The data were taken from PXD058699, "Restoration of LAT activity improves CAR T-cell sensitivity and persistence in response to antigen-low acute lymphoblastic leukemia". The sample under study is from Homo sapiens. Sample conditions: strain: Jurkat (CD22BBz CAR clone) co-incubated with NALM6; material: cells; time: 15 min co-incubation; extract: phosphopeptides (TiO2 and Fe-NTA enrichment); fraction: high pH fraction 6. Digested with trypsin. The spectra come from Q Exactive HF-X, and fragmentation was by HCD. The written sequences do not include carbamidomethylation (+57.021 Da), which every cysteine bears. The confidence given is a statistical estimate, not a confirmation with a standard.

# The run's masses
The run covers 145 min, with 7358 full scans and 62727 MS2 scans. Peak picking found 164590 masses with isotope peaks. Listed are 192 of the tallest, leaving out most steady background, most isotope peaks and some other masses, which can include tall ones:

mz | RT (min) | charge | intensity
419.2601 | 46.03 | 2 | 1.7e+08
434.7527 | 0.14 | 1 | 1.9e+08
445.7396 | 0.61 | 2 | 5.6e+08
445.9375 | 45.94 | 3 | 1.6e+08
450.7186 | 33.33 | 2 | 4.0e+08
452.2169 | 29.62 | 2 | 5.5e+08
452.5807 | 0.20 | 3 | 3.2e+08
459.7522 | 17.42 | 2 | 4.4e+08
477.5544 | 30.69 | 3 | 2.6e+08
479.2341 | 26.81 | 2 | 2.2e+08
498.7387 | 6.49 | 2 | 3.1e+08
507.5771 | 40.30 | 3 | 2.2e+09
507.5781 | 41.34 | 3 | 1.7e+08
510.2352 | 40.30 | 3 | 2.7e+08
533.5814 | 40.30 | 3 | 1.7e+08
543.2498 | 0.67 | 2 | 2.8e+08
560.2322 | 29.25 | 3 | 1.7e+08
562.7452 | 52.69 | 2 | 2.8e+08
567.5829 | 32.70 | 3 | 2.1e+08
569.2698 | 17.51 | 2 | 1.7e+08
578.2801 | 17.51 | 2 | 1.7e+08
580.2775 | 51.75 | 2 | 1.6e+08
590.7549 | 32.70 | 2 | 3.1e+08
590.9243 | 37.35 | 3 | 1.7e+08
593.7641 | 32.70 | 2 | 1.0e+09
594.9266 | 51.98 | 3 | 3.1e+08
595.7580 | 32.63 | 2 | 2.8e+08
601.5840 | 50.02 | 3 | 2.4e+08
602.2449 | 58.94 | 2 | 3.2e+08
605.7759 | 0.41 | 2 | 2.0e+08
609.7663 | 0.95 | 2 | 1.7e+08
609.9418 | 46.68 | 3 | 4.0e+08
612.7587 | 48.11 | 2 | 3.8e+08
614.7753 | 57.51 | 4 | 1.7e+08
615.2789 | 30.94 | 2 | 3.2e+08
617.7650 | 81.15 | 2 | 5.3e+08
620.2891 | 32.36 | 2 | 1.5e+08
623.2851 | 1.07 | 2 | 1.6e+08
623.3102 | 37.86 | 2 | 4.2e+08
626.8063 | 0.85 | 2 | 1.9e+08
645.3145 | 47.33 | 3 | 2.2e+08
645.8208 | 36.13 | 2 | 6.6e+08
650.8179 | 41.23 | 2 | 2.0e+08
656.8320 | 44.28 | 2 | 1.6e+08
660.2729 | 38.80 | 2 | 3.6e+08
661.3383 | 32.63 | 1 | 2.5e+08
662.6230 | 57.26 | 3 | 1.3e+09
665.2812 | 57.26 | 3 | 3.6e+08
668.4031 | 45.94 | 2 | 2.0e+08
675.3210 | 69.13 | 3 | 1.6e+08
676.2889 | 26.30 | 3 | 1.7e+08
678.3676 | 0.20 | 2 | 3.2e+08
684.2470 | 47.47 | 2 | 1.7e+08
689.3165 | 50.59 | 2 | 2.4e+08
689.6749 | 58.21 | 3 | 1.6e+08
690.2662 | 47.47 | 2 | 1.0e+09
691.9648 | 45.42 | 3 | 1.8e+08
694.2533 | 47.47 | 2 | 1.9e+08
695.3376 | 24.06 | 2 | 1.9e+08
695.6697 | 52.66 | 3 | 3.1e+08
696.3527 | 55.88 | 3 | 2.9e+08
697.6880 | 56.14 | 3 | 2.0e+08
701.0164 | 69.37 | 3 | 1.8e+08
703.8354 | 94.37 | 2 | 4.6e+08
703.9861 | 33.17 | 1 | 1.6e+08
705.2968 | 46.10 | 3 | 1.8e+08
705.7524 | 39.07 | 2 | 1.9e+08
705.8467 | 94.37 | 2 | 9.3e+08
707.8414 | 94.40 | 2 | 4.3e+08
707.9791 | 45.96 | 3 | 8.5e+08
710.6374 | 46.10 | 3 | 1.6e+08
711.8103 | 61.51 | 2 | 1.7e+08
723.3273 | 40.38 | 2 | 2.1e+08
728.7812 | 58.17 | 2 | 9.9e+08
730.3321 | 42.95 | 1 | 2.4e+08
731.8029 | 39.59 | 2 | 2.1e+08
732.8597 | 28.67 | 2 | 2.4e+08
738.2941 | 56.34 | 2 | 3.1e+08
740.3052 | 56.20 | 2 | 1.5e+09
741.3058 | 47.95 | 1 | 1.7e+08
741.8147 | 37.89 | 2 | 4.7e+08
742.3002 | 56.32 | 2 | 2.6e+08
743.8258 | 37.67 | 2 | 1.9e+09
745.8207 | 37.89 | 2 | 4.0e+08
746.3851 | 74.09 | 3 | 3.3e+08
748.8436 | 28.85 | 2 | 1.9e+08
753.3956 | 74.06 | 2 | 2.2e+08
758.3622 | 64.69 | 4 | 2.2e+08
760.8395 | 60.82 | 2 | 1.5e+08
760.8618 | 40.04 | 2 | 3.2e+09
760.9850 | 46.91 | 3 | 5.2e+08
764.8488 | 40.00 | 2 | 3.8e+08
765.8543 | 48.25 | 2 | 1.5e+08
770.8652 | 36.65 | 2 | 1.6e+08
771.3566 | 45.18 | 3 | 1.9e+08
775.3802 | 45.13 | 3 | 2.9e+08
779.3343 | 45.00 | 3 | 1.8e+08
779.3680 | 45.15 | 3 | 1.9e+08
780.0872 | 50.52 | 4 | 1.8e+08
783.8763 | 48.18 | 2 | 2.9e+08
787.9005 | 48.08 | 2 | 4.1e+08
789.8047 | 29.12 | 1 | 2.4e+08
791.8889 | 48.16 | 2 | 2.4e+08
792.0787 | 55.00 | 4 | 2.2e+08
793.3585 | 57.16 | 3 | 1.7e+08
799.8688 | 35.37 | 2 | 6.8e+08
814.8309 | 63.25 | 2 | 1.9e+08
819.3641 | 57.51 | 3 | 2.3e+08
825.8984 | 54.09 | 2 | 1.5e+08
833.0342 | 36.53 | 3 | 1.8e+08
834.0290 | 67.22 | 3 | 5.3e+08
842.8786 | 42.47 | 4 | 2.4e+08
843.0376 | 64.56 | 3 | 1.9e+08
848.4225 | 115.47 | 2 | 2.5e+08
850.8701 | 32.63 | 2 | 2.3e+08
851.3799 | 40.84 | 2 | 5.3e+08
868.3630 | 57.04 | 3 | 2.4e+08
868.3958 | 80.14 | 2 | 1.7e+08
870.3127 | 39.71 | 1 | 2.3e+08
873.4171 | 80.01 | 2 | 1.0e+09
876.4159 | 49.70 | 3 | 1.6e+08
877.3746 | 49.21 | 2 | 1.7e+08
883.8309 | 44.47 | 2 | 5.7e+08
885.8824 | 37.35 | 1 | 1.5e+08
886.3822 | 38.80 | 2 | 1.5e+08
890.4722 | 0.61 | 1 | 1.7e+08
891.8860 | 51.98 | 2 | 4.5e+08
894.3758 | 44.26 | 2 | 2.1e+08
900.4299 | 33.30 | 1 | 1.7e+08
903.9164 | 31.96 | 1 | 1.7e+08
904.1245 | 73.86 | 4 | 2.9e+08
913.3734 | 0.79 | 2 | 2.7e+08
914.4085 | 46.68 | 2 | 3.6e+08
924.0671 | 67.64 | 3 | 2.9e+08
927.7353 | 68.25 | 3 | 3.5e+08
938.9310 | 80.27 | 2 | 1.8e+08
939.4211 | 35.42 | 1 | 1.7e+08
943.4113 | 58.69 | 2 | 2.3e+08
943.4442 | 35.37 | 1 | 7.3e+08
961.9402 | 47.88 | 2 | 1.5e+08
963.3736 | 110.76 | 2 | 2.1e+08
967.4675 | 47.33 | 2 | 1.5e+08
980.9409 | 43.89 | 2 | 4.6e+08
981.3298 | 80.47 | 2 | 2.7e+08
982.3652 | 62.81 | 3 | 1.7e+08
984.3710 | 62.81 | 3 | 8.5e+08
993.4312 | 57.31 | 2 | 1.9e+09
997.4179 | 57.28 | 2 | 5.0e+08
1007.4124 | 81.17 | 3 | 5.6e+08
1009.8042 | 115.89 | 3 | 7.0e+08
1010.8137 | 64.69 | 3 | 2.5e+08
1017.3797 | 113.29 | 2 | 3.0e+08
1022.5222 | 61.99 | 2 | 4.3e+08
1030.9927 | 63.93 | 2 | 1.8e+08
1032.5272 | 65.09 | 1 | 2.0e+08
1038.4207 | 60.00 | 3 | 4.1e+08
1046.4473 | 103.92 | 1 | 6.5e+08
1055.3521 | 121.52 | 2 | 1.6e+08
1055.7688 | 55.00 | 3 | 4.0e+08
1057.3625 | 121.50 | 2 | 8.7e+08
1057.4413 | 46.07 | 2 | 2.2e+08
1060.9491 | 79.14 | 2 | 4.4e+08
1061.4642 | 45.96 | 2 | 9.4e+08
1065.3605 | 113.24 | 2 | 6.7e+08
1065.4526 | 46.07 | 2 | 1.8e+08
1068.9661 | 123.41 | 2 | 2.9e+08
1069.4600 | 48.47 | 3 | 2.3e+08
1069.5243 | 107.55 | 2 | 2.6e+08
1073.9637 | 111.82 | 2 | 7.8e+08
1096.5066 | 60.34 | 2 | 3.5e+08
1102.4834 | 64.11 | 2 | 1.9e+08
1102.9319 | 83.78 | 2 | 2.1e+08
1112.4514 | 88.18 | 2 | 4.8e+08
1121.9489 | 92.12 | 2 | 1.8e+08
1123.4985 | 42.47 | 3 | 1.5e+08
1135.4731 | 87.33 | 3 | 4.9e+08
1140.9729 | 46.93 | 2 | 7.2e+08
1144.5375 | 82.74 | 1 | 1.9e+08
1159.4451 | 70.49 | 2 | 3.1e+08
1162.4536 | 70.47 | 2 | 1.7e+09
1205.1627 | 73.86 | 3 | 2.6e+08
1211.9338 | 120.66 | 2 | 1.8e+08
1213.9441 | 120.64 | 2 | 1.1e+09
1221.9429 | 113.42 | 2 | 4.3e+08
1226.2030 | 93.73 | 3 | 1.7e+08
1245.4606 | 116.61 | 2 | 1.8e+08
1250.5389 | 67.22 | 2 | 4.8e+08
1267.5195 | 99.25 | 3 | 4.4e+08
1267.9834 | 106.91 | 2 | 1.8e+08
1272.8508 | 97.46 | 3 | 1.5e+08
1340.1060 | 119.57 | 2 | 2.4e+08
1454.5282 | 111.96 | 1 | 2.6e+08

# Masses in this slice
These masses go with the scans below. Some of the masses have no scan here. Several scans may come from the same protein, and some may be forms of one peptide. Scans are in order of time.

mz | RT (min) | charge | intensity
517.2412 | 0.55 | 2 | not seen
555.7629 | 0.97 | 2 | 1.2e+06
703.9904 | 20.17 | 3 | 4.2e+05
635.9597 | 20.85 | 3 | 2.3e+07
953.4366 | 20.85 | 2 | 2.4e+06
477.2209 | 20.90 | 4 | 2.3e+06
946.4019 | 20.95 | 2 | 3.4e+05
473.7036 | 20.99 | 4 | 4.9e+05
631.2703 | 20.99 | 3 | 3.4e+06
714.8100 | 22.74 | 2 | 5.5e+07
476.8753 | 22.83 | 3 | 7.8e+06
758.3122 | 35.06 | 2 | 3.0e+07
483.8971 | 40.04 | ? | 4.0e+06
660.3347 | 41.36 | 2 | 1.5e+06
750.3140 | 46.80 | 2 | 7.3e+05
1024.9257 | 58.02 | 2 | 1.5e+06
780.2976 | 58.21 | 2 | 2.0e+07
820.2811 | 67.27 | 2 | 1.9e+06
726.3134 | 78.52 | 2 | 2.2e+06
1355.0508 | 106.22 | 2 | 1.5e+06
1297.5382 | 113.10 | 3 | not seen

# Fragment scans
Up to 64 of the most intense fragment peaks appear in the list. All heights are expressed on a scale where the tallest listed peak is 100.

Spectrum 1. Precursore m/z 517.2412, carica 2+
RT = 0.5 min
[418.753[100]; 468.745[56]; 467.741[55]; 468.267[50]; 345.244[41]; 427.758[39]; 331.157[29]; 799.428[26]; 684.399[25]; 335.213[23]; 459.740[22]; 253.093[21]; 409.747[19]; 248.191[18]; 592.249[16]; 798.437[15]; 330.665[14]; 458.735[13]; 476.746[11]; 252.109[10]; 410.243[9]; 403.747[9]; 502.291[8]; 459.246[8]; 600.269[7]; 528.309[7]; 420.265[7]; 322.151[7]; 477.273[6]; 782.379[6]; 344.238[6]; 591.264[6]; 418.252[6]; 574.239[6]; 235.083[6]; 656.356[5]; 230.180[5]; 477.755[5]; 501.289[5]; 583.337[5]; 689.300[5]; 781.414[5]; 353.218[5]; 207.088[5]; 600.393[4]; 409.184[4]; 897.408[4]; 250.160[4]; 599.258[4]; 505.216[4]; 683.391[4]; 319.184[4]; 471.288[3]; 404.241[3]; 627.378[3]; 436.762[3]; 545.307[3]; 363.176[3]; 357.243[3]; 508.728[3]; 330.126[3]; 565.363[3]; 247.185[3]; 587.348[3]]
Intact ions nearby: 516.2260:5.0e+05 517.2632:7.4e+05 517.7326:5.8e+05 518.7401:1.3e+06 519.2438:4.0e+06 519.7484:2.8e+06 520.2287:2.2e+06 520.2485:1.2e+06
Call: HNGVGGS(ph)PPK(+4) (almost certain)
Source protein: Paired amphipathic helix protein Sin3a (SIN3A, Q96ST3)
Explained peaks:
ion	m/z
y2-H2O+	230.180
b2-NH3+	235.083
y2+	248.191
b2+	252.109
y3+	345.244
y5-H3PO4+	471.288
b6-NH3+	505.216
parent-NH3++	508.728
y6-H3PO4+	528.309
b7-H3PO4+	591.264
y7-H3PO4+	627.378
y8-H3PO4+	684.399
y8+	782.379
y9-H3PO4+	798.437

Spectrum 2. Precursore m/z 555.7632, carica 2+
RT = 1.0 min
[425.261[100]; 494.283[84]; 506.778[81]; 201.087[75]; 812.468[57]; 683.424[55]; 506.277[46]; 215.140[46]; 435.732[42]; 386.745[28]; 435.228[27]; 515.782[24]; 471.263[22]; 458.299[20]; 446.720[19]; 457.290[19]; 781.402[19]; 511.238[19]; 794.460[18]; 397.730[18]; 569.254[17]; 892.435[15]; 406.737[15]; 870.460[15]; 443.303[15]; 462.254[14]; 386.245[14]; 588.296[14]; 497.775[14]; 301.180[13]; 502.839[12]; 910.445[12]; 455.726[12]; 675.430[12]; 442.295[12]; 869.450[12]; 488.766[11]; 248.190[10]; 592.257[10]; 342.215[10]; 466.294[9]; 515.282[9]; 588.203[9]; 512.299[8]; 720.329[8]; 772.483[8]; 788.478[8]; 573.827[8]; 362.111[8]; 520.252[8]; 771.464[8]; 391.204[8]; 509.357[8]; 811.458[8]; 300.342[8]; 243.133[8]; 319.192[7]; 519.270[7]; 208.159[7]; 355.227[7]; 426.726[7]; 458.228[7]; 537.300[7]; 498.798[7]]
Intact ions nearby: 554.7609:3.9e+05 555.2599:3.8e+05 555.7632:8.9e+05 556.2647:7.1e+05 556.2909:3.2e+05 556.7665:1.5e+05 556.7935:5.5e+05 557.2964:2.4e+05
Call: AEEGK(+4)S(ph)PFR(+6) (highly likely)
Source protein: Zinc finger protein 609 (ZNF609, O15014)
Explained peaks:
ion	m/z
b2+	201.087
int. EGK(+4)-H2O	301.180
int. EGK(+4)	319.192
y6-H3PO4++	342.215
y6++	391.204
y7-H3PO4++	406.737
y3+	425.261
y7-H2O++	446.720
y7++	455.726
y8-H3PO4++	471.263
y4-H3PO4+	494.283
parent-H3PO4++	506.778
y8-H2O++	511.238
b5+	519.270
y8++	520.252
b6-H3PO4+	588.296
y4+	592.257
y6-H3PO4+	683.424
y6+	781.402
y7-H3PO4+	812.468
y7-H2O+	892.435
y7+	910.445

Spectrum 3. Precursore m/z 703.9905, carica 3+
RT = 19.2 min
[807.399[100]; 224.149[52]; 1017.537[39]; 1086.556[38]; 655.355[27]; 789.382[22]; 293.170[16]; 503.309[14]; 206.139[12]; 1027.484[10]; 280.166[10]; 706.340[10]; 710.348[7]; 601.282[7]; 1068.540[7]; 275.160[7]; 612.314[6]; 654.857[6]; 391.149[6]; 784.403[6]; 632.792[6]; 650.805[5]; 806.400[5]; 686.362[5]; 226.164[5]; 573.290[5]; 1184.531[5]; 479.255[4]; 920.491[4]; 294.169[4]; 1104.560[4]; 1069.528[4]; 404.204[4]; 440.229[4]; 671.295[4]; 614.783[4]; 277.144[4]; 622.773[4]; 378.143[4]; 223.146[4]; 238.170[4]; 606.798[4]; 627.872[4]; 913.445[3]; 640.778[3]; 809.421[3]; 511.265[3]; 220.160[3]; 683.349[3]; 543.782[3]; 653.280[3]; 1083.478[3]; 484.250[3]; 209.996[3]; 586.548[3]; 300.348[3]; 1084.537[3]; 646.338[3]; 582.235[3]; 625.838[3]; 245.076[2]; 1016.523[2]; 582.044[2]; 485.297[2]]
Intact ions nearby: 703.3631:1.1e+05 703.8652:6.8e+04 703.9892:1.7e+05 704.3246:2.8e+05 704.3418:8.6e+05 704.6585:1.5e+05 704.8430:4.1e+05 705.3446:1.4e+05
Call: MR(+6)PNSNT(ph)PVNETATASDSK(+4) (almost certain)
Source protein: Zinc finger protein 609 (ZNF609, O15014)
Explained peaks:
ion	m/z
y2-H2O+	220.160
y2+	238.170
b2-NH3+	277.144
b2+	294.169
y4+	440.229
y5+	511.265
y6+	612.314
y7+	683.349
b6+	706.340
y8+	784.403
b7-H3PO4+	789.382
y9+	913.445
y10+	1027.484
b9+	1083.478

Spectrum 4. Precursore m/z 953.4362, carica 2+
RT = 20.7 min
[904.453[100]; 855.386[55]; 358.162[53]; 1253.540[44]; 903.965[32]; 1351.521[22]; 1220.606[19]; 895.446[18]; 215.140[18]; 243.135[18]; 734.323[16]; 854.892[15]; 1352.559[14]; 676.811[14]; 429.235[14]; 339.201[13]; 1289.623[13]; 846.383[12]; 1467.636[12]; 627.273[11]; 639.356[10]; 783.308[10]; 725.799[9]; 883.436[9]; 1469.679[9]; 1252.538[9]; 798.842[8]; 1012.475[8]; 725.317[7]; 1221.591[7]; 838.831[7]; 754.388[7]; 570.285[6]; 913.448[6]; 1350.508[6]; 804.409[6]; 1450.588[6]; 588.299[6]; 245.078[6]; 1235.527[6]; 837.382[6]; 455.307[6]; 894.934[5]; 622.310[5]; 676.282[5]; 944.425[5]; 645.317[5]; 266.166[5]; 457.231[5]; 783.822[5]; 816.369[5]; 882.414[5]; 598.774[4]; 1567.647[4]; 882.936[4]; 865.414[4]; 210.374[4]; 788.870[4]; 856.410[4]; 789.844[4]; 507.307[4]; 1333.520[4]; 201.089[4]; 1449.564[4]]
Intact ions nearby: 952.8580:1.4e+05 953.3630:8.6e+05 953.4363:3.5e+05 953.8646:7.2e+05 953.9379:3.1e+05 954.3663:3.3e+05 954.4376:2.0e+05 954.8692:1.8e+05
Against scan 2, this peptide measures about 795.35 Da heavier. The peaks in common include scan 2's b2+. Moved by the same mass, divided by the ion's charge: that scan's y3+ to 1220.606 (y11+ here), y6++ to 788.870 (y14++ here).
Call: AEEGK(+4)S(ph)PFR(+6)ESSGDGMK(+4) (more likely than not)
Source protein: Zinc finger protein 609 (ZNF609, O15014), if the peptide is right
Explained peaks:
ion	m/z
b2+	201.089
y3+	339.201
b6-H3PO4+	588.299
y12-H3PO4++	645.317
b7+	783.308
y14++	788.870
y15-H3PO4++	804.409
parent-H3PO4++	904.453
parent-H2O++	944.425
y11+	1220.606
y12-H3PO4+	1289.623
b14-H3PO4+	1469.679
b14+	1567.647

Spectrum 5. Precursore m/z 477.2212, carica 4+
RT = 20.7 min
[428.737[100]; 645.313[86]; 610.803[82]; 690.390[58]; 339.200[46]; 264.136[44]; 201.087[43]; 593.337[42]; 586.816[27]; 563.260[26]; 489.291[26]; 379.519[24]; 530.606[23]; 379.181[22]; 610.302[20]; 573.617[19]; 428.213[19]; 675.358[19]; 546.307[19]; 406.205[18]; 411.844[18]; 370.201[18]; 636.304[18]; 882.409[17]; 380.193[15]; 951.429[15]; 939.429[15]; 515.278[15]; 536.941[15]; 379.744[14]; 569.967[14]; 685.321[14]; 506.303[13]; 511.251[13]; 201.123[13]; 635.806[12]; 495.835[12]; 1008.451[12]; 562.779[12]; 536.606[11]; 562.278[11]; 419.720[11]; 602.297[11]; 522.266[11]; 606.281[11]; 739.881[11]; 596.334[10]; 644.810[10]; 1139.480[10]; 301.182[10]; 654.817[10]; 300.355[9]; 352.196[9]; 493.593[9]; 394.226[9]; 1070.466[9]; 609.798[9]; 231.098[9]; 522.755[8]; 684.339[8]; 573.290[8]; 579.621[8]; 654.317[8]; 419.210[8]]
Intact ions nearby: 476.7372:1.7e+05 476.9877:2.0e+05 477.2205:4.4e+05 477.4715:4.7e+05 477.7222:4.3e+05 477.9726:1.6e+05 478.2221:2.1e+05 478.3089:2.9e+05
Call: AEEGK(+4)S(ph)PFR(+6)ESSGDGMK(+4) (almost certain)
Source protein: Zinc finger protein 609 (ZNF609, O15014)
Explained peaks:
ion	m/z
b2+	201.087
y3+	339.200
y5+	511.251
y10++	562.278
y10++ isotope	562.779
y11++	610.803
y12-H3PO4++	645.313
y14-H3PO4++	739.881

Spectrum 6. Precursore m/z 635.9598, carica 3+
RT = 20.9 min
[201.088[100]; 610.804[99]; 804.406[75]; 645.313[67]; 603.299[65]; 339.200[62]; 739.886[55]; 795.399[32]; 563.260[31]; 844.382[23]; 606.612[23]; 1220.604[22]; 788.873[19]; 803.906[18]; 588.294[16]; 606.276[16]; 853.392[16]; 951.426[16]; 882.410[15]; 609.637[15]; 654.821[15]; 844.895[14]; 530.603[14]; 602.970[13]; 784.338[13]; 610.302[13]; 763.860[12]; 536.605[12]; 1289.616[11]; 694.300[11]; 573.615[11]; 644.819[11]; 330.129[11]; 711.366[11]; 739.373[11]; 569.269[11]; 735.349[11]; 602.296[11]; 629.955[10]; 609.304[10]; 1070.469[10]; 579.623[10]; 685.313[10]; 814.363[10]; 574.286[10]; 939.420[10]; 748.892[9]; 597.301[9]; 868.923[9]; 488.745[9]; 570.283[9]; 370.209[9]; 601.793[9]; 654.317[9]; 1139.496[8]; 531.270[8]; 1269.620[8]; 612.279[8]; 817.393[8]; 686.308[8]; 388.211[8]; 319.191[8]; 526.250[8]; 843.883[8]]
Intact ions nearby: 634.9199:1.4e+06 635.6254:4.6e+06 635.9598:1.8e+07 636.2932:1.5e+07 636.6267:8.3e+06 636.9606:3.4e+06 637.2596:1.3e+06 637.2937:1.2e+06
Same neutral mass as scan 5, in a different charge state and at about the same time. The peaks in common include scan 5's b2+, y3+ and y11++.
Call: AEEGK(+4)S(ph)PFR(+6)ESSGDGMK(+4) (almost certain)
Source protein: Zinc finger protein 609 (ZNF609, O15014)
Explained peaks:
ion	m/z
b2+	201.088
int. EGK(+4)	319.191
b3+	330.129
y3+	339.200
y9++	488.745
y14+++	526.250
y15+++	569.269
b6-H3PO4+	588.294
y11-H2O++	601.793
y11-NH3++	602.296
parent-H3PO4+++	603.299
y11++	610.804
y16+++	612.279
parent-H2O+++	629.955
y12-H3PO4++	645.313
y7+	685.313
y12++	694.300
y13-H3PO4++	711.366
b14-H3PO4++	735.349
y14-H3PO4++	739.886
b15-H3PO4++	763.860
b14++	784.338
y14++	788.873
y15-H3PO4++	804.406
y8+	814.363
y15-H2O++	844.382
y15-NH3++	844.895
y15++	853.392
y16-H3PO4++	868.923
y11+	1220.604
y12-H3PO4+	1289.616

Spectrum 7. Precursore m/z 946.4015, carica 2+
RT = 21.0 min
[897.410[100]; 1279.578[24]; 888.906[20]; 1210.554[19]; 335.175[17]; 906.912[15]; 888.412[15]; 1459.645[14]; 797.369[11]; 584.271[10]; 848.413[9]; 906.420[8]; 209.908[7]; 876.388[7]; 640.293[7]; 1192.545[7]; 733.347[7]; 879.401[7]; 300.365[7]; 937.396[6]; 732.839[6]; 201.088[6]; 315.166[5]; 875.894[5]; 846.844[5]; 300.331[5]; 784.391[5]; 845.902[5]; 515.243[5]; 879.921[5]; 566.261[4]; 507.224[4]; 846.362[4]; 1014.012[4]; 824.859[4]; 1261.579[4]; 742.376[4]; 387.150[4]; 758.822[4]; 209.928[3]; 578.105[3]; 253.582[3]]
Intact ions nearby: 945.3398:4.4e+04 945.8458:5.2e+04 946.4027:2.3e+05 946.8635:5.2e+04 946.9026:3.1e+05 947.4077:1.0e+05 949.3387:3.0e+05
Call: AEEGKS(ph)PFRESSGDGMK (almost certain)
Source protein: Zinc finger protein 609 (ZNF609, O15014)
Explained peaks:
ion	m/z
b2+	201.088
int. EGK	315.166
y3+	335.175
b4+	387.150
y5+	507.224
b5+	515.243
b6-H3PO4+	584.271
y12-H3PO4++	640.293
y14-H3PO4++	732.839
y14-H3PO4++ isotope	733.347
y15-H3PO4++	797.369
y15++	846.362
parent-H3PO4++	897.410
parent-H2O++	937.396
y11-H2O+	1192.545
y11+	1210.554
y12-H3PO4+	1279.578
b14-H3PO4+	1459.645

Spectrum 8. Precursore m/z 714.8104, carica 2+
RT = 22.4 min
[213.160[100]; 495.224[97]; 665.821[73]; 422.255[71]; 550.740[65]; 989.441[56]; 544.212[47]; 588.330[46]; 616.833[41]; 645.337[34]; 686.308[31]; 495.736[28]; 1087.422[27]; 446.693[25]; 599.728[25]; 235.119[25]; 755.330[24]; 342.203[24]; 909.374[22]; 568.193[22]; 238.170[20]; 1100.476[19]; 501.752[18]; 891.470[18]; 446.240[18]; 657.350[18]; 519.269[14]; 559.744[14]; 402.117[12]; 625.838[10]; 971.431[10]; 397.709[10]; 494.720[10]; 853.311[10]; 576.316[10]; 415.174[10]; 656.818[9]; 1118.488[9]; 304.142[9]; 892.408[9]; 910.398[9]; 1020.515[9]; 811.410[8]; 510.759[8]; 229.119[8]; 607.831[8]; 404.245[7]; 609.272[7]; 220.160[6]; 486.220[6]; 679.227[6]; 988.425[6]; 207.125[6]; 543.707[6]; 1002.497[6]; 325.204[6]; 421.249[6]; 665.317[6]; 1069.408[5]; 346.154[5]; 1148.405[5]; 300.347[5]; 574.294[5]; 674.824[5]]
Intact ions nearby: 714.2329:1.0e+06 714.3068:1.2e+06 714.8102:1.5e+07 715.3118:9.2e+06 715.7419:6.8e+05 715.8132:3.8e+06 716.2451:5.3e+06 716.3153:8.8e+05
Call: LVEPHS(ph)PS(ph)PSSK(+4) (almost certain)
Source protein: Zinc finger protein 609 (ZNF609, O15014)
Explained peaks:
ion	m/z
int. PH-CO	207.125
b2+	213.160
y2-H2O+	220.160
int. VE	229.119
int. PH	235.119
y2+	238.170
y3+	325.204
b3+	342.203
int. PHS(ph)	402.117
y4-H2O+	404.245
b4-H2O+	421.249
y4+	422.255
y8-H3PO4++	446.693
y9-H3PO4++	495.224
b9-H2O++	543.707
y9++	544.212
y10-H3PO4++	559.744
b5+	576.316
y6-H3PO4+	588.330
y10-H2O++	599.728
b6-H3PO4+	645.337
parent-H3PO4++	665.821
y6+	686.308
y7-H3PO4+	755.330
y7+	853.311
y9-H3PO4+	989.441
y9-H2O+	1069.408
y9+	1087.422
y10-H3PO4+	1118.488

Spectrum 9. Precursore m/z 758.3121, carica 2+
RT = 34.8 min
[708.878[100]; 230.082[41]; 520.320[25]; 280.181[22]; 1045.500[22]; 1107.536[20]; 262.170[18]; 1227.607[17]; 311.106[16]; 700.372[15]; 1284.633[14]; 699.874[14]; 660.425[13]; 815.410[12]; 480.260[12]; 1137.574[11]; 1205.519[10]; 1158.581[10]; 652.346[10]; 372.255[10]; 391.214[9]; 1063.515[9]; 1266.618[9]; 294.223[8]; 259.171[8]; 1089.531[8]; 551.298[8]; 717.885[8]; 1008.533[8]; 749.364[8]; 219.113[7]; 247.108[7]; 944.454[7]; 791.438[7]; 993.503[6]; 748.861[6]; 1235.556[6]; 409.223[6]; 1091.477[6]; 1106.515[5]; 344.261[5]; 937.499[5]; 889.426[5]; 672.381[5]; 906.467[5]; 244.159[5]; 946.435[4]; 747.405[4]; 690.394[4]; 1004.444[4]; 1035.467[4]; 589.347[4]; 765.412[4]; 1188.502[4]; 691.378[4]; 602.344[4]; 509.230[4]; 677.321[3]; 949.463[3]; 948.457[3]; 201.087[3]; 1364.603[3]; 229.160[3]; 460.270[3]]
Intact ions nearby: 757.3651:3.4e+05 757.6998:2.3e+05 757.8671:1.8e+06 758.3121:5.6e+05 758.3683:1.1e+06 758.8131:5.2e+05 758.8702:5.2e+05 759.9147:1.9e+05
Call: YM(ox)NSDTTS(ph)PELR(+6) (highly likely)
Source protein: Paired amphipathic helix protein Sin3a (SIN3A, Q96ST3)
Explained peaks:
ion	m/z
b2-CH4SO+	247.108
y2+	294.223
b2+	311.106
y4+	520.320
y5-H3PO4+	589.347
y6-H3PO4+	690.394
y7-H3PO4+	791.438
y7+	889.426
y8-H3PO4+	906.467
y9-H3PO4+	993.503
y8+	1004.444
y9+	1091.477
y10-H3PO4+	1107.536
y10-NH3+	1188.502
y10+	1205.519

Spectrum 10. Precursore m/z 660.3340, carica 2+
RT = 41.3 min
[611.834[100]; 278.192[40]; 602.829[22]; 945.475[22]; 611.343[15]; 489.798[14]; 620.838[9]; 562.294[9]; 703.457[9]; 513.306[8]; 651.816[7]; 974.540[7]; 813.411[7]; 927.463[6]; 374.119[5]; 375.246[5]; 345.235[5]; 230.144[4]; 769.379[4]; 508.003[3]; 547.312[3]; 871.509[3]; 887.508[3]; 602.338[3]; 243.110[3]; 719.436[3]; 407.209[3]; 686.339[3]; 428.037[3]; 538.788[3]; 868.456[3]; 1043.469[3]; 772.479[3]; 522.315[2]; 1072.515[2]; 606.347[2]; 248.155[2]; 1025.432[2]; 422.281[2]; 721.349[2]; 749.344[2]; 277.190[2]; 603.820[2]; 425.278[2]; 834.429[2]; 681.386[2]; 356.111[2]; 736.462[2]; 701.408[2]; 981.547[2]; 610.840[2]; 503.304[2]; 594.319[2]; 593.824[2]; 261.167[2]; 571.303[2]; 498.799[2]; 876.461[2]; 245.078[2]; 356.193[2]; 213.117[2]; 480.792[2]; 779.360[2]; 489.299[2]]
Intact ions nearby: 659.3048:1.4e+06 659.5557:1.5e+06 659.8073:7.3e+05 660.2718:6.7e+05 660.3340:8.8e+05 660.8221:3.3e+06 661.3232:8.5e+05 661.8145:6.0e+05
Call: DK(+4)SDS(ph)PAIQLR(+6) (more likely than not); DK(+4)S(ph)DSPAIQLR(+6) (less likely)
Source protein: Paired amphipathic helix protein Sin3a (SIN3A, Q96ST3)
Explained peaks (best match):
ion	m/z
b2-H2O+	230.144
b2+	248.155
y3+	422.281
parent-H3PO4++	611.343
parent-NH3++	651.816
y6+	703.457
y7-H3PO4+	772.479
y8-H3PO4+	887.508
y9-H3PO4+	974.540
y9+	1072.515

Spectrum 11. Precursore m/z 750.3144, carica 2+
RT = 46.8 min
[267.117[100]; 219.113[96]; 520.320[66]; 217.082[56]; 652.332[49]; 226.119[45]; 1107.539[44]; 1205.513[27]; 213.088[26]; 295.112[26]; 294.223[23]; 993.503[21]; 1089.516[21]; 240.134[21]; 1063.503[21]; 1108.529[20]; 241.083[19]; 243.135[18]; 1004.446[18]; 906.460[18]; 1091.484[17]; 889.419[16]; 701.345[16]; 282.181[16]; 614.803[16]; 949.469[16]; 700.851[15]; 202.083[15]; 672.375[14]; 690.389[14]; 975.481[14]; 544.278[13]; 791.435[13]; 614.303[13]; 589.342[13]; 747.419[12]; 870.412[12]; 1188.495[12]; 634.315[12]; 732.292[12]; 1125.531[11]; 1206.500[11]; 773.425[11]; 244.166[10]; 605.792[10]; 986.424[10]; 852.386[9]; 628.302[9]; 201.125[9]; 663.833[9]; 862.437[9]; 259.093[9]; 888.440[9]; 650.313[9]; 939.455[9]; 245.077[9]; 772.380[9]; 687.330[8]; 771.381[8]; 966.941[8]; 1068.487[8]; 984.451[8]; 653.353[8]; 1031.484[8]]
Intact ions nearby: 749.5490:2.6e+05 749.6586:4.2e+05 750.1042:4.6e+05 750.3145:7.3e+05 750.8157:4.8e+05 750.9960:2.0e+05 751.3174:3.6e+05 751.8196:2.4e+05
Compared with scan 9, the neutral mass is about 16.00 Da lighter. Recurring here: that scan's y2+, y4+, y7+, y8+, y9+ and y10+. Moved by the same mass: that scan's b2+ to 295.112.
Call: YMNSDTTS(ph)PELR(+6) (almost certain)
Source protein: Paired amphipathic helix protein Sin3a (SIN3A, Q96ST3)
Explained peaks:
ion	m/z
a2+	267.117
y2+	294.223
b2+	295.112
y4+	520.320
y5-H3PO4+	589.342
y5+	687.330
y6-H3PO4+	690.389
y7-H3PO4+	791.435
y7+	889.419
y8-H3PO4+	906.460
y8-H2O+	986.424
y9-H3PO4+	993.503
y8+	1004.446
y9+	1091.484
y10-H3PO4+	1107.539
y10-NH3+	1188.495
y10+	1205.513

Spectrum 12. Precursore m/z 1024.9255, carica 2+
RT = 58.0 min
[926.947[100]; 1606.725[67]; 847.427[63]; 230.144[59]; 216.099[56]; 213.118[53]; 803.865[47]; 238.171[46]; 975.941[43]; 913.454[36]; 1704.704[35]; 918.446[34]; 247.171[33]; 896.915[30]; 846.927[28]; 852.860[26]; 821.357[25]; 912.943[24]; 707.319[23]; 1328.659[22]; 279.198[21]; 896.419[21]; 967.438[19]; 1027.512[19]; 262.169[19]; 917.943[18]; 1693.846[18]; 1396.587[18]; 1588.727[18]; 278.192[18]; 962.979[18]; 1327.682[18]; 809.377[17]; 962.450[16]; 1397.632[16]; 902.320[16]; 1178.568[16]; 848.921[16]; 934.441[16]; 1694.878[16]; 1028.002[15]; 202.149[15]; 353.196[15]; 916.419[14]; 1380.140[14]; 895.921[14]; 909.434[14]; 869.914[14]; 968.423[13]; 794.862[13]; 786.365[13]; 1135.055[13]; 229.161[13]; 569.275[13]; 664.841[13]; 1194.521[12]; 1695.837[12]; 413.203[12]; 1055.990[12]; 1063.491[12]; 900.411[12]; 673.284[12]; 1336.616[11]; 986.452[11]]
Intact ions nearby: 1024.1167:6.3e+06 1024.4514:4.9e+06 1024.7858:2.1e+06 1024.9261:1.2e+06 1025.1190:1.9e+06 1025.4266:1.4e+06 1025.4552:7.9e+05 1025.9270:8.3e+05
Call: NK(+4)PLS(ph)DMELNSS(ph)SEDSK(+4) (less likely); NK(+4)PLSDMELNS(ph)S(ph)SEDSK(+4) (less likely); NK(+4)PLS(ph)DMELNS(ph)SSEDSK(+4) (less likely)
Source protein: Zinc finger protein 609 (ZNF609, O15014), if the peptide is right
Explained peaks (best match):
ion	m/z
b2-H2O+	229.161
b2-NH3+	230.144
y2+	238.171
b2+	247.171
y3+	353.196
y5+	569.275
y15-H3PO4++	852.860
parent-H3PO4++	975.941
y15-H3PO4+	1704.704

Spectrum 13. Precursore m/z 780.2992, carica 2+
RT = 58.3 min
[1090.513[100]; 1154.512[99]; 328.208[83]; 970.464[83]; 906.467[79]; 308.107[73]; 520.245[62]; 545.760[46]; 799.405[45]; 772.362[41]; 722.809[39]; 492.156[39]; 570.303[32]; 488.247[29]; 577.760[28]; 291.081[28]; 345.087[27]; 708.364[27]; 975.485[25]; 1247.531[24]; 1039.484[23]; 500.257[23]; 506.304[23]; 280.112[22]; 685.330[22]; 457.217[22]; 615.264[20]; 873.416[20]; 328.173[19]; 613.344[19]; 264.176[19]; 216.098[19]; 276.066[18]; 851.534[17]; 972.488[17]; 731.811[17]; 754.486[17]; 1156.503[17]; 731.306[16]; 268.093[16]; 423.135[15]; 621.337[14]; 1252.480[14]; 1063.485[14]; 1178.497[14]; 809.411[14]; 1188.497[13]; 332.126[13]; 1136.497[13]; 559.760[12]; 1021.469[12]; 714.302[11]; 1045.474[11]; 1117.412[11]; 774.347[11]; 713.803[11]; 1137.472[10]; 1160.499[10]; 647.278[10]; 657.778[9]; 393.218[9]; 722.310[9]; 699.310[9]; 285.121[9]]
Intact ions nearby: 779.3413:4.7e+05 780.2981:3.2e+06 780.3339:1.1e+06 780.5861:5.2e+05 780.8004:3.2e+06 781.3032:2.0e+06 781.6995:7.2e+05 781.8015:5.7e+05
Call: FCDS(ph)PTSDLEM(ox)R(+6) (almost certain)
Source protein: Zinc finger protein 609 (ZNF609, O15014)
Explained peaks:
ion	m/z
y2-CH4SO+	264.176
a2+	280.112
b2+	308.107
y2+	328.173
y3-CH4SO+	393.218
b3+	423.135
y3+	457.217
b4-H3PO4+	492.156
y4-CH4SO+	506.304
y9-H3PO4++	520.245
y4+	570.303
y10-H3PO4++	577.760
y11-H3PO4++	657.778
y5+	685.330
y6-CH4SO+	708.364
parent-H3PO4++	731.306
parent-H3PO4++ isotope	731.811
y6+	772.362
y7-CH4SO+	809.411
y7+	873.416
y8-CH4SO+	906.467
y8+	970.464
y9-H3PO4+	1039.484
y10-H3PO4+	1154.512
y10-CH4SO+	1188.497
y10+	1252.480

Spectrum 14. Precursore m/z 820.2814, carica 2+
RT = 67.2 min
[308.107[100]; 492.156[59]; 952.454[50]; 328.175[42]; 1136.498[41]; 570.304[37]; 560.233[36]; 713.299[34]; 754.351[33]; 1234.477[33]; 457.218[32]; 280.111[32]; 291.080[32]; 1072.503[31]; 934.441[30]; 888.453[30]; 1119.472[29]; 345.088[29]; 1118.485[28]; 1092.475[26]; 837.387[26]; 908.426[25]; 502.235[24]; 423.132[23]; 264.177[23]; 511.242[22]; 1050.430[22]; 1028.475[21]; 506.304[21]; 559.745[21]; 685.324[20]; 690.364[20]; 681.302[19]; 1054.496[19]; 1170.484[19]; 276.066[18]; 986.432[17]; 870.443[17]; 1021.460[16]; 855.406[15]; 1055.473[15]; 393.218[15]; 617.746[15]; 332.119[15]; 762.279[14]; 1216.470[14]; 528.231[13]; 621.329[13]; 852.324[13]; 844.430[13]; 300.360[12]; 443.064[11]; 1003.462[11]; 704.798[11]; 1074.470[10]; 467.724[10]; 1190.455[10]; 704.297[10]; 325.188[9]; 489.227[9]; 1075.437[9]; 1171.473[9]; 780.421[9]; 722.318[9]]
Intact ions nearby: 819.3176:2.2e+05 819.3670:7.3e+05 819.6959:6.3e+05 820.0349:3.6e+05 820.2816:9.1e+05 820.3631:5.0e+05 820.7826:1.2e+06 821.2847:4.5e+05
Against scan 13, the neutral mass is about 79.96 Da heavier. The peaks in common include scan 13's b2+, b3+, y2+, y3+, y4+ and y5+. Shifted by that mass: that scan's y6+ to 852.324, y8+ to 1050.430.
Call: FCDS(ph)PTS(ph)DLEM(ox)R(+6) (highly likely)
Source protein: Zinc finger protein 609 (ZNF609, O15014)
Explained peaks:
ion	m/z
y2-CH4SO+	264.177
a2+	280.111
b2+	308.107
y2+	328.175
y3-CH4SO+	393.218
b3+	423.132
int. CDS(ph)	443.064
y3+	457.218
b4-H3PO4+	492.156
y4-CH4SO+	506.304
y9-H3PO4++	560.233
y4+	570.304
y10-H3PO4++	617.746
y5-CH4SO+	621.329
y5+	685.324
y6-H3PO4+	754.351
y6+	852.324
y7-H3PO4+	855.406
y8-H3PO4+	952.454
y8-CH4SO+	986.432
y8+	1050.430
y10-H3PO4+	1234.477

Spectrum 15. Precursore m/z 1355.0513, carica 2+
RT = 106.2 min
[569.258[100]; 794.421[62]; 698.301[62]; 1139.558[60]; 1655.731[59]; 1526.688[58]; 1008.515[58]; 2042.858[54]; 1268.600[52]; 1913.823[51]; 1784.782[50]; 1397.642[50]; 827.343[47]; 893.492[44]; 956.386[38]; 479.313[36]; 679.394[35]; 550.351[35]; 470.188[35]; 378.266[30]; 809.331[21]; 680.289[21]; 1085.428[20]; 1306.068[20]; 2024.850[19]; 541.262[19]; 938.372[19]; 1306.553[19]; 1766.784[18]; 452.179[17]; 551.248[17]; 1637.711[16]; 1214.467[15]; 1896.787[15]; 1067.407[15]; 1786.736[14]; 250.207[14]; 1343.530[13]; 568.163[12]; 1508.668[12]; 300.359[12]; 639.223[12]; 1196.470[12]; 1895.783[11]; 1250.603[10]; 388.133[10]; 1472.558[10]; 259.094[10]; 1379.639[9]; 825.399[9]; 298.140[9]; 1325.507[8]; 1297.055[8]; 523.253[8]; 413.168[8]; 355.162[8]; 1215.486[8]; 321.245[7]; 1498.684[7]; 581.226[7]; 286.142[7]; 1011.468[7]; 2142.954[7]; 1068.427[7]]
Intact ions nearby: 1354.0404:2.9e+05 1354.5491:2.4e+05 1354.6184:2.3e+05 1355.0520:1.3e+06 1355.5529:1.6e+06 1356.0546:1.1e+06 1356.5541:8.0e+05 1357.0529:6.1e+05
Call: GDLS(ph)DVEEEEEEEMDVDEATGAVK(+4) (almost certain)
Source protein: Paired amphipathic helix protein Sin3a (SIN3A, Q96ST3)
Explained peaks:
ion	m/z
y2+	250.207
int. EE	259.094
b3+	286.142
y3+	321.245
b4-H3PO4+	355.162
y4+	378.266
b5-H3PO4+	470.188
y5+	479.313
y6+	550.351
b5+	568.163
b6-H3PO4+	569.258
y7+	679.394
b7-H3PO4+	698.301
y8+	794.421
b8-H3PO4+	827.343
y9+	893.492
b9-H3PO4+	956.386
y10+	1008.515
b10-H3PO4+	1085.428
y11+	1139.558
b11-H3PO4+	1214.467
y12+	1268.600
parent-H3PO4++	1306.068
y13-H2O+	1379.639
y13+	1397.642
b13-H3PO4+	1472.558
y14-H2O+	1508.668
y14+	1526.688
y15-H2O+	1637.711
y15+	1655.731
y16+	1784.782
y17-NH3+	1896.787
y17+	1913.823
y18-H2O+	2024.850
y18+	2042.858

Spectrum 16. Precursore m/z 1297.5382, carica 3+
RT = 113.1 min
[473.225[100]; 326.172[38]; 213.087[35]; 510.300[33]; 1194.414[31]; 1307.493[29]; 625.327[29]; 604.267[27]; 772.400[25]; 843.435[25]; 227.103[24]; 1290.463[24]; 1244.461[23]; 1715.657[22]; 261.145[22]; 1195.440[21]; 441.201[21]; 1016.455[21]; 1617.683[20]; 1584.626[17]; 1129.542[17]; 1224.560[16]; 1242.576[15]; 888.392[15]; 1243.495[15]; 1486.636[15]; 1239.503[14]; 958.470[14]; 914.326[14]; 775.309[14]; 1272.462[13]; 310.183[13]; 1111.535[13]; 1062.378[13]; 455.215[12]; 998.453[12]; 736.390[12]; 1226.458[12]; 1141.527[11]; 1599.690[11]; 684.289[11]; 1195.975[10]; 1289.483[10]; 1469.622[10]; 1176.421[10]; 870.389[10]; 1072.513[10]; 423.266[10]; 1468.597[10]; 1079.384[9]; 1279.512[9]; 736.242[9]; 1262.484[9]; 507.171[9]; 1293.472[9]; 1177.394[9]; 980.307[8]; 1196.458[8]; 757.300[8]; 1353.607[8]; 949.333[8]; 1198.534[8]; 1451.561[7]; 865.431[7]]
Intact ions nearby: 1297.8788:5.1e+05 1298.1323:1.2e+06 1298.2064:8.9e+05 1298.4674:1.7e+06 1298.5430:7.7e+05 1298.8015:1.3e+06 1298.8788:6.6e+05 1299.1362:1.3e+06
Call: LSGEGDTDLGALSNDGSDDGPSVM(ox)DETS(ph)NDAFDSLER(+6) (highly likely)
Source protein: Zinc finger protein 609 (ZNF609, O15014)
Explained peaks:
ion	m/z
y2+	310.183
y3+	423.266
y4+	510.300
y5+	625.327
b8-H2O+	757.300
y6+	772.400
b8+	775.309
y7+	843.435
b9-H2O+	870.389
b9+	888.392
y8+	958.470
b11-H2O+	998.453
b11+	1016.455
y9+	1072.513
b12-H2O+	1111.535
b12+	1129.542
y10-H3PO4+	1141.527
y10+	1239.503
y11-H3PO4+	1242.576
y23-NH3++	1272.462
y12-H2O+	1451.561
y13-H3PO4+	1486.636
y13+	1584.626
y31-H3PO4++	1617.683
y32-NH3++	1715.657

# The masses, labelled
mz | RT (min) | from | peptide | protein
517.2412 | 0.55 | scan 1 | HNGVGGS(ph)PPK(+4) | SIN3A
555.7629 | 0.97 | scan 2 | AEEGK(+4)S(ph)PFR(+6) | ZNF609
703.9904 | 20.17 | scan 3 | MR(+6)PNSNT(ph)PVNETATASDSK(+4) | ZNF609
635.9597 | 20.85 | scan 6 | AEEGK(+4)S(ph)PFR(+6)ESSGDGMK(+4) | ZNF609
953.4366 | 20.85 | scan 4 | AEEGK(+4)S(ph)PFR(+6)ESSGDGMK(+4) (uncertain) | ZNF609, if the peptide is right
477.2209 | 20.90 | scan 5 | AEEGK(+4)S(ph)PFR(+6)ESSGDGMK(+4) | ZNF609
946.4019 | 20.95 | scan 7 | AEEGKS(ph)PFRESSGDGMK | ZNF609
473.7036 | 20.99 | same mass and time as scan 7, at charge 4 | AEEGKS(ph)PFRESSGDGMK | ZNF609
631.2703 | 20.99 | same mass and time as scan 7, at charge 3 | AEEGKS(ph)PFRESSGDGMK | ZNF609
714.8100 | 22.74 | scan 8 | LVEPHS(ph)PS(ph)PSSK(+4) | ZNF609
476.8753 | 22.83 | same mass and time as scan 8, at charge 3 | LVEPHS(ph)PS(ph)PSSK(+4) | ZNF609
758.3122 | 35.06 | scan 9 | YM(ox)NSDTTS(ph)PELR(+6) | SIN3A
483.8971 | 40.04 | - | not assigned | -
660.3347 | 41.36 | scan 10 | DK(+4)SDS(ph)PAIQLR(+6) (site uncertain) | SIN3A
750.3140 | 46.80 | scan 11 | YMNSDTTS(ph)PELR(+6) | SIN3A
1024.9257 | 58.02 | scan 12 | NK(+4)PLS(ph)DMELNSS(ph)SEDSK(+4) (only a guess) | ZNF609, if the peptide is right
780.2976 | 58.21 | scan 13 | FCDS(ph)PTSDLEM(ox)R(+6) | ZNF609
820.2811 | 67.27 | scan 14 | FCDS(ph)PTS(ph)DLEM(ox)R(+6) | ZNF609
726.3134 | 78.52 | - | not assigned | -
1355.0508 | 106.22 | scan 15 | GDLS(ph)DVEEEEEEEMDVDEATGAVK(+4) | SIN3A
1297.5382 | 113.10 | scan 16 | LSGEGDTDLGALSNDGSDDGPSVM(ox)DETS(ph)NDAFDSLER(+6) | ZNF609

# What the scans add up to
- Scans 1, 9, 10, 11 and 15: 4 peptides of Paired amphipathic helix protein Sin3a (SIN3A, Q96ST3). These scans cover residues 829-852, 854-863, 936-946 and 1105-1116 of its 1273 residues.
- Scans 2, 3, 5, 6, 7, 8, 13, 14 and 16: 6 peptides of Zinc finger protein 609 (ZNF609, O15014). These scans cover residues 355-366, 375-393, 571-582, 593-629 and 753-769 of its 1411 residues. Scans 4 and 12 may belong here too.